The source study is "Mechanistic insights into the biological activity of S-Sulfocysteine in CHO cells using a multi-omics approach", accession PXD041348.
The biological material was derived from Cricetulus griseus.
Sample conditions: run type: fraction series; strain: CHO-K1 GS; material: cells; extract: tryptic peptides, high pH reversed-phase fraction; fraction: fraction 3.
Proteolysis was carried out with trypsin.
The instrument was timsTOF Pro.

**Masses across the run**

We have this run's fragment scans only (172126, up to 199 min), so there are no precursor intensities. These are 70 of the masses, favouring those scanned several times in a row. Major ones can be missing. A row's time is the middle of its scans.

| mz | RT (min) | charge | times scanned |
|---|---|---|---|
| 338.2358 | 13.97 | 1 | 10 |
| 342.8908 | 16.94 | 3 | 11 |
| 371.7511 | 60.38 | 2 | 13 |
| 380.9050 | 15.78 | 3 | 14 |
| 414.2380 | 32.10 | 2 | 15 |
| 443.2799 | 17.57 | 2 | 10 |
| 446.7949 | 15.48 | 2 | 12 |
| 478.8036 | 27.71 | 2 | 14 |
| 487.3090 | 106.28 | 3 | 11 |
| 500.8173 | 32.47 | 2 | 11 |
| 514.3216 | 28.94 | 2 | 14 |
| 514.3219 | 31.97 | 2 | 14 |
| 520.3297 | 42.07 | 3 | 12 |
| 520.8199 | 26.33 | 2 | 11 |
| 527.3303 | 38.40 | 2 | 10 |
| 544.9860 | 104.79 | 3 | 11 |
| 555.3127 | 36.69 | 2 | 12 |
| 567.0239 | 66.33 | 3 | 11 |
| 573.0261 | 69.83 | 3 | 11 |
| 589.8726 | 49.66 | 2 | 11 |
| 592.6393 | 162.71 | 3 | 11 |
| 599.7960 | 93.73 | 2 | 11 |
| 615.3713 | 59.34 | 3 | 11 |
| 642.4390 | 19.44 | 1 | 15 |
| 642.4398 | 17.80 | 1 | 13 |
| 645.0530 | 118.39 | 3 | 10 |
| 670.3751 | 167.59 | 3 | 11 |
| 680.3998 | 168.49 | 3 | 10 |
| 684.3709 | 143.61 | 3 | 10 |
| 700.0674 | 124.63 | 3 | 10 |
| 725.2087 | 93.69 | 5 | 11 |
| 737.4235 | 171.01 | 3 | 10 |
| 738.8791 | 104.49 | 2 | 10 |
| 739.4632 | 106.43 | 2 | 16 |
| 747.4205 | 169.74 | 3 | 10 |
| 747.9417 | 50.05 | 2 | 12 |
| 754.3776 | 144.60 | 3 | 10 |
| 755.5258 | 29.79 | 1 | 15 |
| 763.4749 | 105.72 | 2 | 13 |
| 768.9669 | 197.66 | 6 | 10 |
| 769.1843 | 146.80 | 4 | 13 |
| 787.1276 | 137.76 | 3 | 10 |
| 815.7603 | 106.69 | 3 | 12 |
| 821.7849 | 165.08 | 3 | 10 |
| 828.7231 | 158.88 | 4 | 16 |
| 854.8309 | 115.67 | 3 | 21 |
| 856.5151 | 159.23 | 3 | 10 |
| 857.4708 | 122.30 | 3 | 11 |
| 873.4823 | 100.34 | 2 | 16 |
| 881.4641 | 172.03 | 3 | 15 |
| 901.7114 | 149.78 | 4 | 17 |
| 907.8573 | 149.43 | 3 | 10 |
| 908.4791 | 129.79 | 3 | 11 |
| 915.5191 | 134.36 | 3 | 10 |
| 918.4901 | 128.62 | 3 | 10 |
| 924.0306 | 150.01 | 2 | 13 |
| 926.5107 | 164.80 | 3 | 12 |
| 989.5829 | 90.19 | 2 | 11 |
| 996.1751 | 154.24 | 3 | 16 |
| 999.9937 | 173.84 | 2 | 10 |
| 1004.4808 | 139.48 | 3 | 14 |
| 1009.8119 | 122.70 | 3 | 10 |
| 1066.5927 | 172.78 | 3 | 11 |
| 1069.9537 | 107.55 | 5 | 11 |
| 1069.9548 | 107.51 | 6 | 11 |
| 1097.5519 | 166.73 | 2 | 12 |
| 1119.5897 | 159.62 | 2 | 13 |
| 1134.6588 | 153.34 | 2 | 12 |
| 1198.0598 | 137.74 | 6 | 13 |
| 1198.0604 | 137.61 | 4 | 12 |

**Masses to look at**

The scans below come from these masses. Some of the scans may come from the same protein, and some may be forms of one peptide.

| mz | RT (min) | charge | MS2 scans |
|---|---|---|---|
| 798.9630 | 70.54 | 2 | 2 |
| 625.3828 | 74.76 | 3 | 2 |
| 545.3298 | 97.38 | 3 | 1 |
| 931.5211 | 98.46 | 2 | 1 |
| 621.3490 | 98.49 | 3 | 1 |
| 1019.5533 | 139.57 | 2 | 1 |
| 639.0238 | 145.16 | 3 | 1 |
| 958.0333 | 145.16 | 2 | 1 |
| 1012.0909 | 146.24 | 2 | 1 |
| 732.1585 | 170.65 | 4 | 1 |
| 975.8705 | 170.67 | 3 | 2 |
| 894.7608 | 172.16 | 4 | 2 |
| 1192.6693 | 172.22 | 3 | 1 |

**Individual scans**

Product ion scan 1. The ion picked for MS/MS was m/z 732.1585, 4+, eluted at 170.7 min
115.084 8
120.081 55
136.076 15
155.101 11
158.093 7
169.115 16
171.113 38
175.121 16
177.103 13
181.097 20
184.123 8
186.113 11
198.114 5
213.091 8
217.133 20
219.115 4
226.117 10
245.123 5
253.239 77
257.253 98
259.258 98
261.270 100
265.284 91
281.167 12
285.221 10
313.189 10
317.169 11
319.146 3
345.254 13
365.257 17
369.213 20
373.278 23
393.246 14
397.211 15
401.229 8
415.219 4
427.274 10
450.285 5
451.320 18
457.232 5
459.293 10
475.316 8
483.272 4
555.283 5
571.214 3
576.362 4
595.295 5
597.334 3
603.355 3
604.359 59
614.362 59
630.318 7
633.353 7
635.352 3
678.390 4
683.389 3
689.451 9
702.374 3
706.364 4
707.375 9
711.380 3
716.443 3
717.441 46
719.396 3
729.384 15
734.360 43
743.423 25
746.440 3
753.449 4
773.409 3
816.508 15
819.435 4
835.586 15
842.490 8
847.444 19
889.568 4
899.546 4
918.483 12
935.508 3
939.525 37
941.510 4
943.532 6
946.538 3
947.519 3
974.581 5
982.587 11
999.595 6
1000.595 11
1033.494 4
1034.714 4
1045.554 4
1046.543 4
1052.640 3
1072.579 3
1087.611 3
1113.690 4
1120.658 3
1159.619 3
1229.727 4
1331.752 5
Fragment assignments: 614.36 = y5 | 120.08 = immonium F | 734.36 = b5 | 939.53 = y8 | 847.44 = b6 | 175.12 = y1 | 729.38 = y6 | 918.48 = b7 | 158.09 = y1-NH3 | 706.36 = a5 | 1046.54 = b8 | 711.38 = y6-H2O | 1087.61 = y21-H2O++ | 597.33 = y5-NH3 | 1159.62 = b9
Shortlist:
1) (tmtpro)-GGGEELAQLAGVPFLGSVPLDPQLTR 90%
From: Cytosolic Fe-S cluster assembly factor NUBP2 (NUBP2, A0A8C2N5J4)

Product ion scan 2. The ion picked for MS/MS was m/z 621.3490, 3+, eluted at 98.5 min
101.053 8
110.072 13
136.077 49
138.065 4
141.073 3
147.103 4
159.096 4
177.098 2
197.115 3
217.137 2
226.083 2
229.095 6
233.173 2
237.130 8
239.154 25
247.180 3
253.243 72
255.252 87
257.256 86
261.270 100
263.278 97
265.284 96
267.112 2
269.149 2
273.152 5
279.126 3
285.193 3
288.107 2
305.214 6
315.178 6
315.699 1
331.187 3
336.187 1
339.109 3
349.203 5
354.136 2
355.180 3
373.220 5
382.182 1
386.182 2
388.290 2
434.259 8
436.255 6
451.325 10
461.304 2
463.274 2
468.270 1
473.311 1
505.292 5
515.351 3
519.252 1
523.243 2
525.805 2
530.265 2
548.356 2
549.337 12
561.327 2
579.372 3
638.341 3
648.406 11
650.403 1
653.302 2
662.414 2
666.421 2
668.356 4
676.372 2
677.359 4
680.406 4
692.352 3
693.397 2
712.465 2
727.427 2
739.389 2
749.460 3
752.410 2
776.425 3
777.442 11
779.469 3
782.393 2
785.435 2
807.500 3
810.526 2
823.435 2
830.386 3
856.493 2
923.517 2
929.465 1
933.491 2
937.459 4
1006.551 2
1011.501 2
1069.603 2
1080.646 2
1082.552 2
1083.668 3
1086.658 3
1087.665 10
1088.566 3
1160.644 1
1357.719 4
Fragment assignments: 136.08 = immonium Y | 549.34 = b2 | 777.44 = b4 | 648.41 = b3 | 451.33 = y1 | 305.21 = intact tag | 436.26 = b1 | 579.37 = y2
Shortlist:
1) (tmtpro)-MLVEYTQNQK(tmtpro) 90%
From: Regulation of nuclear pre-mRNA domain-containing protein (Rprd1b, G3GXY4)

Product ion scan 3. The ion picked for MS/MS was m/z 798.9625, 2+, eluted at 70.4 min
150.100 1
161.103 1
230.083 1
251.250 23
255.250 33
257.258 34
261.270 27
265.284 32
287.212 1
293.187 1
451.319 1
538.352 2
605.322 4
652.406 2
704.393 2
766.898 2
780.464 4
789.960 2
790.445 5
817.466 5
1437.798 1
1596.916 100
Fragment assignments: 1596.92 = prec | 790.45 = prec-NH3++ | 817.47 = b5 | 605.32 = b3 | 780.46 = y4 | 789.96 = prec-H2O++ | 538.35 = y2 | 652.41 = y3 | 704.39 = b4 | 451.32 = y1
Shortlist:
1) (tmtpro)-ANDVIQNSK(tmtpro) 90%
From: Regulation of nuclear pre-mRNA domain-containing protein (Rprd1b, G3GXY4)

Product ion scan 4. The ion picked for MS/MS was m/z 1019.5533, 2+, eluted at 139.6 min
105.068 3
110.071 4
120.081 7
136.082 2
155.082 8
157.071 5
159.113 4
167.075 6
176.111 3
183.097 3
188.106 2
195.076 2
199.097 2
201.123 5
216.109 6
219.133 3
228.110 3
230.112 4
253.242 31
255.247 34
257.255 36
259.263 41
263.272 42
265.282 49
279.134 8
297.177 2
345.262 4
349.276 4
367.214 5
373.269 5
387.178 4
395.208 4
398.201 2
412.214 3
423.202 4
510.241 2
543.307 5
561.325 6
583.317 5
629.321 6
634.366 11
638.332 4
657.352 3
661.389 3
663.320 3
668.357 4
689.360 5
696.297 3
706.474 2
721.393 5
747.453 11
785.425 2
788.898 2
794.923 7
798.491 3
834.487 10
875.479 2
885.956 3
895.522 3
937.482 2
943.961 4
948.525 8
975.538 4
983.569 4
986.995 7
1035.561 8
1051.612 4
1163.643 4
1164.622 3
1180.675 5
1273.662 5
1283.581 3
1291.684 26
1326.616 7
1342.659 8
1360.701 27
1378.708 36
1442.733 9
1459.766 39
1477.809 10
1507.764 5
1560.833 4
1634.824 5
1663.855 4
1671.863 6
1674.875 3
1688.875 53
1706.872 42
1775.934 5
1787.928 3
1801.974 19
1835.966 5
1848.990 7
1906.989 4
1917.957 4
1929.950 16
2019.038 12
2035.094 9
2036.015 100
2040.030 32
Fragment assignments: 1688.88 = b13-H2O | 1706.87 = b13 | 1459.77 = b11-H2O | 1378.71 = b10 | 1360.70 = b10-H2O | 1291.68 = b9 | 1801.97 = b14-H2O | 634.37 = b3 | 747.45 = b4 | 834.49 = b5 | 1477.81 = b11 | 1035.56 = b7 | 948.53 = b6 | 561.33 = y5 | 201.12 = y2-H2O | 1273.66 = b9-H2O | 543.31 = y5-H2O | 1906.99 = b15 | 1163.64 = b8 | 219.13 = y2 | 875.48 = y8
Shortlist:
1) (tmtpro)-LSELSNSQQSVQTLSL 99%
From: Regulation of nuclear pre-mRNA domain-containing protein (Rprd1b, G3GXY4)

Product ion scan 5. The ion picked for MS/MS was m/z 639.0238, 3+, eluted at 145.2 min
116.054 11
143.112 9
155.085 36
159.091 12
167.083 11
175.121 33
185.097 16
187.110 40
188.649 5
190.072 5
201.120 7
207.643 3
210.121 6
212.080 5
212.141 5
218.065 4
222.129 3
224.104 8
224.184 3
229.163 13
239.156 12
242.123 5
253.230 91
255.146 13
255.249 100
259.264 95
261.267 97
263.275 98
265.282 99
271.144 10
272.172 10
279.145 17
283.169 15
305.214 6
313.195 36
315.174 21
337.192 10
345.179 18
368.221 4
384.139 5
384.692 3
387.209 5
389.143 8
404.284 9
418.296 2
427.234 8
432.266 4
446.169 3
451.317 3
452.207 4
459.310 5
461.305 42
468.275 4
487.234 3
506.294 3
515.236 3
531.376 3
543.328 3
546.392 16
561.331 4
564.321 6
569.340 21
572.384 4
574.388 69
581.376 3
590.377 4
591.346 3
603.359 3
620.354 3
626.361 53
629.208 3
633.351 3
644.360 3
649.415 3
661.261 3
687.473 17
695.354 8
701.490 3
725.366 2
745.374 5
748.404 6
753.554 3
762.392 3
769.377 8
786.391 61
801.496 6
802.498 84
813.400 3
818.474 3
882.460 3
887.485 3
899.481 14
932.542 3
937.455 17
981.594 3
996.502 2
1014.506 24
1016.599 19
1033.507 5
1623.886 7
Fragment assignments: 802.50 = b5 | 574.39 = b3 | 786.39 = y7 | 626.36 = y6 | 461.31 = b2 | 175.12 = y1 | 1014.51 = y9 | 569.34 = y5 | 1016.60 = b7 | 687.47 = b4 | 546.39 = a3 | 899.48 = y8 | 255.15 = y2-NH3 | 272.17 = y2 | 404.28 = b1 | 769.38 = y7-NH3 | 305.21 = intact tag | 384.69 = y7-H2O++ | 446.17 = int(DLC(cam)G) | 882.46 = y8-NH3 | 633.35 = prec-NH3+++ | 996.50 = y9-H2O
Shortlist:
1) (tmtpro)-VGILDVDLC(cam)GPSIPR 99%
From: Cytosolic Fe-S cluster assembly factor NUBP2 (NUBP2, A0A8C2N5J4)

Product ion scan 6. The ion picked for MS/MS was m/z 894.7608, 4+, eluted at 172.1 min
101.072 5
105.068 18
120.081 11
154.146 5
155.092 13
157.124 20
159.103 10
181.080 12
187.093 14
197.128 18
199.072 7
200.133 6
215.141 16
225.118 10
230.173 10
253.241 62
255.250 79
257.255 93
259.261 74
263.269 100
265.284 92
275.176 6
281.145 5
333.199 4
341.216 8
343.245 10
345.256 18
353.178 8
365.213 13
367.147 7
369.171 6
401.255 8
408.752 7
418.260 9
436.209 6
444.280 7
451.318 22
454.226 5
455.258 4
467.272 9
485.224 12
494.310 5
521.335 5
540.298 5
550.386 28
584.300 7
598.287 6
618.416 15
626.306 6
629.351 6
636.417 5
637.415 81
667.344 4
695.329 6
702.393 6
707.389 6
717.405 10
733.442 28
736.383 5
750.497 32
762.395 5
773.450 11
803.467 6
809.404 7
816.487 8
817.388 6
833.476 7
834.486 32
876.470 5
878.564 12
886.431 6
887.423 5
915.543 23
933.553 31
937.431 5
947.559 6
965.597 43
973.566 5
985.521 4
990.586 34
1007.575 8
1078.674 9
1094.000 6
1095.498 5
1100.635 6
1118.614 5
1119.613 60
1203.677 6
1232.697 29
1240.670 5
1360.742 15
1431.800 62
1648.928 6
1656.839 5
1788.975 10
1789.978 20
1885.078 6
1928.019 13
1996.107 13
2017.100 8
Fragment assignments: 637.42 = y3 | 1431.80 = b11 | 1119.61 = b8 | 965.60 = y6 | 990.59 = b7 | 750.50 = y4 | 834.49 = b5 | 933.55 = b6 | 1232.70 = b9 | 550.39 = y2 | 733.44 = b4 | 915.54 = b6-H2O | 451.32 = y1 | 1789.98 = y13 | 1360.74 = b10 | 618.42 = b3 | 1996.11 = b16-H2O | 878.56 = y5 | 1078.67 = y7 | 341.22 = int(LNL) | 1007.58 = y15-H2O++ | 816.49 = b5-H2O | 1885.08 = y14-H2O | 101.07 = immonium Q | 455.26 = int(LNLN)
Shortlist:
1) (tmtpro)-SILDTVGELQAIELNLNQNQISQISVK(tmtpro) 99%
From: Leucine-rich repeat-containing protein 57 (Lrrc57, A0A9J7G775)

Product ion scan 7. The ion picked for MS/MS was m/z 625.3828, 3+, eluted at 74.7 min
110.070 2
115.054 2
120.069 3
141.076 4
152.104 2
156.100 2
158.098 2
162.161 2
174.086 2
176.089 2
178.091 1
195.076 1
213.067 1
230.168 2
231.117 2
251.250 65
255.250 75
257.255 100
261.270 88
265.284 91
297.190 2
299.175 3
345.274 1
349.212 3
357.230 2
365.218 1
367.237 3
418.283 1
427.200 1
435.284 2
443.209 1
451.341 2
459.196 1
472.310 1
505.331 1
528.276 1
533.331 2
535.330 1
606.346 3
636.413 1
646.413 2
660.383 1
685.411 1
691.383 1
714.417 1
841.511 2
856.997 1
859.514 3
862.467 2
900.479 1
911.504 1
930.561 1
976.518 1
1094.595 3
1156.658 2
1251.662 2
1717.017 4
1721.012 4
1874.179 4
Fragment assignments: 533.33 = b2 | 862.47 = b5 | 646.41 = b3 | 505.33 = a2
Shortlist:
1) (tmtpro)-EVLSEK(tmtpro)EK(tmtpro) 80%
From: Regulation of nuclear pre-mRNA domain-containing protein (Rprd1b, G3GXY4), if the peptide is right

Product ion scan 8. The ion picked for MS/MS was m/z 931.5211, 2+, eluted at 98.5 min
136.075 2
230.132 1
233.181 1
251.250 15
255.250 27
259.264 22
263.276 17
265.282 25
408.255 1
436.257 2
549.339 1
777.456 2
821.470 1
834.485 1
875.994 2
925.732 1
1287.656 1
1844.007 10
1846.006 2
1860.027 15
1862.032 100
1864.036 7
Same neutral mass as scan 2, at another charge and at about the same time. Shared peaks include scan 2's b1, b2 and b4.
Fragment assignments: 1862.03 = prec | 777.46 = b4 | 136.08 = immonium Y | 436.26 = b1 | 549.34 = b2 | 821.47 = y4 | 408.26 = a1
Shortlist:
1) (tmtpro)-MLVEYTQNQK(tmtpro) 90%
From: Regulation of nuclear pre-mRNA domain-containing protein (Rprd1b, G3GXY4)

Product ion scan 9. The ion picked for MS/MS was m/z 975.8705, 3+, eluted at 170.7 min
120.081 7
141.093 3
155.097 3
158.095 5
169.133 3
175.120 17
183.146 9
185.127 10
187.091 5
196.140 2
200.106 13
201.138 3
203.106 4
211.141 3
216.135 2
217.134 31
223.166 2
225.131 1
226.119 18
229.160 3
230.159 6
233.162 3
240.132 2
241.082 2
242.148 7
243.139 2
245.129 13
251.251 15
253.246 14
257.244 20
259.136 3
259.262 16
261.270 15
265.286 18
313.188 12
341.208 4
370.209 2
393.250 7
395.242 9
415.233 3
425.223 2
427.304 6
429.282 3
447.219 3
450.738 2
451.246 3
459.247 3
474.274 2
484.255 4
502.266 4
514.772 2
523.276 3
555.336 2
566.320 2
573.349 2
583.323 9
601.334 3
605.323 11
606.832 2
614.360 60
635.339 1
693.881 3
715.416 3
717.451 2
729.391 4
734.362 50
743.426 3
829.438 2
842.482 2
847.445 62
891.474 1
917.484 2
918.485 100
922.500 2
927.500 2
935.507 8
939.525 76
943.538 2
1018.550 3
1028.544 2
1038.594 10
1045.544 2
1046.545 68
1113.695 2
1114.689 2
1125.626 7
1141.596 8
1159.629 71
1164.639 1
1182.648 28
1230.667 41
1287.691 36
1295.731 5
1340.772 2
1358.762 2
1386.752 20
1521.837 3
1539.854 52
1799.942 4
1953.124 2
The same neutral mass as scan 1, in a different charge state and at about the same time. Shared peaks include that scan's b6, b7, b8, b9, y1, y5, y6 and y8.
Fragment assignments: 918.49 = b7 | 939.53 = y8 | 1159.63 = b9 | 1046.55 = b8 | 847.45 = b6 | 614.36 = y5 | 1539.85 = y14 | 734.36 = b5 | 1230.67 = b10 | 1287.69 = b11 | 217.13 = int(PF-CO) | 1182.65 = y11 | 1386.75 = b12 | 226.12 = int(PQ) | 175.12 = y1 | 245.13 = int(PF) | 313.19 = int(LAQ) | 605.32 = b4 | 185.13 = int(LA) | 1038.59 = y9 | 120.08 = immonium F | 1125.63 = y10 | 242.15 = int(QL) | 1295.73 = y12 | 158.10 = y1-NH3 | 502.27 = int(PFLGS) | 729.39 = y6 | 1521.84 = y14-H2O | 601.33 = int(PFLGSV) | 415.23 = int(PFLG) | 1018.55 = a8 | 370.21 = int(QLAG) | 842.48 = y7 | 922.50 = y8-NH3 | 1358.76 = a12 | 1028.54 = b8-H2O | 829.44 = b6-H2O | 1164.64 = y11-H2O
Shortlist:
1) (tmtpro)-GGGEELAQLAGVPFLGSVPLDPQLTR 99%
From: Cytosolic Fe-S cluster assembly factor NUBP2 (NUBP2, A0A8C2N5J4)

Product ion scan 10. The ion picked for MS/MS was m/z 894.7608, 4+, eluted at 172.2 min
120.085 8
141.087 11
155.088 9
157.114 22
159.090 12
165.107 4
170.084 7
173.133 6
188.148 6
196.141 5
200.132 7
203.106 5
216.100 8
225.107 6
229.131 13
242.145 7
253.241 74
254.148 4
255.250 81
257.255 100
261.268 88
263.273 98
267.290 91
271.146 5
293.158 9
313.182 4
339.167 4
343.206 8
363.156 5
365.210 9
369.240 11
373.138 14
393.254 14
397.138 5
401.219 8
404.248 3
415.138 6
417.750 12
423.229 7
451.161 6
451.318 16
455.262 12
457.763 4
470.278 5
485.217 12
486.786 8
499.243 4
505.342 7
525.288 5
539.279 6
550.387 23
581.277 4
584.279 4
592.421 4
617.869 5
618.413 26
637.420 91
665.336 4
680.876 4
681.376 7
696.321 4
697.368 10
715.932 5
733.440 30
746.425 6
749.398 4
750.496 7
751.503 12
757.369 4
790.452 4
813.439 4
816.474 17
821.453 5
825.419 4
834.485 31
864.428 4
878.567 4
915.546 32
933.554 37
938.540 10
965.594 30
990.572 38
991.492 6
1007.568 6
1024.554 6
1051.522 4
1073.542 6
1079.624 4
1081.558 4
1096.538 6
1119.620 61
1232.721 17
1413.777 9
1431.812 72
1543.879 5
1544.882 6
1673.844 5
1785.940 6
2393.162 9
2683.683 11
The same precursor as scan 6 and at about the same time. The peaks in common include that scan's b8, b11, y1, y2, y3, y4, y5 and y6.
Fragment assignments: 637.42 = y3 | 1431.81 = b11 | 1119.62 = b8 | 990.57 = b7 | 933.55 = b6 | 915.55 = b6-H2O | 834.49 = b5 | 733.44 = b4 | 965.59 = y6 | 618.41 = b3 | 550.39 = y2 | 816.47 = b5-H2O | 451.32 = y1 | 455.26 = int(LNLN) | 1413.78 = b11-H2O | 750.50 = y4 | 1007.57 = y15-H2O++ | 1544.88 = b12 | 878.57 = y5
Shortlist:
1) (tmtpro)-SILDTVGELQAIELNLNQNQISQISVK(tmtpro) 99%
From: Leucine-rich repeat-containing protein 57 (Lrrc57, A0A9J7G775)

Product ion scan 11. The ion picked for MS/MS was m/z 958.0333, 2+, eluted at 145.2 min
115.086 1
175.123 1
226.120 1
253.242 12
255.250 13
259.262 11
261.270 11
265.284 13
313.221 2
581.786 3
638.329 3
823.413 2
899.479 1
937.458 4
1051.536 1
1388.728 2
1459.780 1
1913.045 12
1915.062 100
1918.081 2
Fragment assignments: 1915.06 = prec | 899.48 = y8
Shortlist:
1) (tmtpro)-VGILDVDLC(cam)GPSIPR 60%
From: Cytosolic Fe-S cluster assembly factor NUBP2 (NUBP2, A0A8C2N5J4), if the peptide is right

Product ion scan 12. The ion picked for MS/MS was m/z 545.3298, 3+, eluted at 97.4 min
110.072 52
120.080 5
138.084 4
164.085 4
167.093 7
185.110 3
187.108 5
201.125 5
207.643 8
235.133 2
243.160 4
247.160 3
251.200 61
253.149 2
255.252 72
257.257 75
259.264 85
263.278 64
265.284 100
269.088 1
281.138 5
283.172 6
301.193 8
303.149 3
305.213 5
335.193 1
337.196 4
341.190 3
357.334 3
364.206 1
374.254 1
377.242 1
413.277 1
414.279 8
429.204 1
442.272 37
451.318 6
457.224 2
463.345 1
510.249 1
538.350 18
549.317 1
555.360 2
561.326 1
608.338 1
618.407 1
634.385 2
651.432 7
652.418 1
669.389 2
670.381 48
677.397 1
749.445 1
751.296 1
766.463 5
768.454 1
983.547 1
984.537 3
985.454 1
Fragment assignments: 110.07 = immonium H | 670.38 = b3 | 442.27 = b1 | 538.35 = y2 | 414.28 = a1 | 651.43 = y3 | 451.32 = y1 | 766.46 = y4 | 305.21 = intact tag | 555.36 = b2 | 983.55 = b6
Shortlist:
1) (tmtpro)-HLDVVDLSK(tmtpro) 99%
From: Leucine-rich repeat-containing protein 57 (Lrrc57, A0A9J7G775)

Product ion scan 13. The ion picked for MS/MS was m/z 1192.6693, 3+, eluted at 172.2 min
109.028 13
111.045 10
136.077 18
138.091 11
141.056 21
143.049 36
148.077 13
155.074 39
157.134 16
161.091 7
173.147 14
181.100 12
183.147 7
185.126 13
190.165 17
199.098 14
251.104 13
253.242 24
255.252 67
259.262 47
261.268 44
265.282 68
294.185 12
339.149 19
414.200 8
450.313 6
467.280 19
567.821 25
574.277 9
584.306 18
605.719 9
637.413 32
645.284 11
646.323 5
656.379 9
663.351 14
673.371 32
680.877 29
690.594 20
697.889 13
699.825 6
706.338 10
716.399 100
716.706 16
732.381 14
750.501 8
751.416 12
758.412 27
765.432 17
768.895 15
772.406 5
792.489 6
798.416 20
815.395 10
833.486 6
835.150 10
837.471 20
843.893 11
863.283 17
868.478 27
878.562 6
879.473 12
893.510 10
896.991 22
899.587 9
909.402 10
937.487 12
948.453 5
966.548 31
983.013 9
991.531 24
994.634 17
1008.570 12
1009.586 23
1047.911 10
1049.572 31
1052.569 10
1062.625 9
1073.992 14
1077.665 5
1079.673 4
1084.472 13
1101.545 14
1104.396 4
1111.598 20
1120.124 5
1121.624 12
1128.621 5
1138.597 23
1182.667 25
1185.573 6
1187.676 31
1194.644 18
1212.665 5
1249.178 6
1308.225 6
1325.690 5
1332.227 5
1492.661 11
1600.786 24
Same neutral mass as scan 6, in a different charge state and at about the same time. Recurring here: that scan's y3, y4 and y5.
Fragment assignments: 716.40 = y10-NH3++ | 637.41 = y3 | 750.50 = y4 | 878.56 = y5
Shortlist:
1) (tmtpro)-SILDTVGELQAIELNLNQNQISQISVK(tmtpro) 60%
From: Leucine-rich repeat-containing protein 57 (Lrrc57, A0A9J7G775), if the peptide is right

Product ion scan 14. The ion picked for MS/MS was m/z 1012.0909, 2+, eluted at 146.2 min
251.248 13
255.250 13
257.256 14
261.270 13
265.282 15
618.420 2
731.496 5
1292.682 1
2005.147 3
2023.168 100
Fragment assignments: 2023.17 = prec | 731.50 = b4 | 618.42 = b3 | 1292.68 = y8
Shortlist:
1) (tmtpro)-LTVLPDELC(cam)NLK(tmtpro) 60%
From: Leucine-rich repeat-containing protein 57 (Lrrc57, A0A9J7G775), if the peptide is right

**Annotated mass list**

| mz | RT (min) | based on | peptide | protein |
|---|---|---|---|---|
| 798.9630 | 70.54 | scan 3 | (tmtpro)-ANDVIQNSK(tmtpro) | Rprd1b |
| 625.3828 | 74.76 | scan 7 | (tmtpro)-EVLSEK(tmtpro)EK(tmtpro) (uncertain) | Rprd1b, if the peptide is right |
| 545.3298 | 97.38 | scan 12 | (tmtpro)-HLDVVDLSK(tmtpro) | Lrrc57 |
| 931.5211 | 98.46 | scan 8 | (tmtpro)-MLVEYTQNQK(tmtpro) | Rprd1b |
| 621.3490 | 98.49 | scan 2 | (tmtpro)-MLVEYTQNQK(tmtpro) | Rprd1b |
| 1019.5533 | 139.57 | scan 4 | (tmtpro)-LSELSNSQQSVQTLSL | Rprd1b |
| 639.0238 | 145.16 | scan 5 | (tmtpro)-VGILDVDLC(cam)GPSIPR | NUBP2 |
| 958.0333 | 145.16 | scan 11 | (tmtpro)-VGILDVDLC(cam)GPSIPR (uncertain) | NUBP2, if the peptide is right |
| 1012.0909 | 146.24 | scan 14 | (tmtpro)-LTVLPDELC(cam)NLK(tmtpro) (uncertain) | Lrrc57, if the peptide is right |
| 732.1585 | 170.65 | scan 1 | (tmtpro)-GGGEELAQLAGVPFLGSVPLDPQLTR | NUBP2 |
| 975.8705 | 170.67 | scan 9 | (tmtpro)-GGGEELAQLAGVPFLGSVPLDPQLTR | NUBP2 |
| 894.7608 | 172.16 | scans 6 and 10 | (tmtpro)-SILDTVGELQAIELNLNQNQISQISVK(tmtpro) | Lrrc57 |
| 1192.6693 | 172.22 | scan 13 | (tmtpro)-SILDTVGELQAIELNLNQNQISQISVK(tmtpro) (uncertain) | Lrrc57, if the peptide is right |

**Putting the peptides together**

- Scans 1, 5 and 9: 2 peptides of Cytosolic Fe-S cluster assembly factor NUBP2 (NUBP2, A0A8C2N5J4). These scans cover residues 50-64 and 213-238 of its 275 residues. Scan 11 may belong here too.
- Scans 2, 3, 4 and 8: 3 peptides of Regulation of nuclear pre-mRNA domain-containing protein (Rprd1b, G3GXY4). These scans cover residues 13-28, 63-71 and 257-266 of its 326 residues. Scan 7 may belong here too.
- Scans 6, 10 and 12: 2 peptides of Leucine-rich repeat-containing protein 57 (Lrrc57, A0A9J7G775). These scans cover residues 174-182 and 187-213 of its 281 residues. Scans 13 and 14 may belong here too.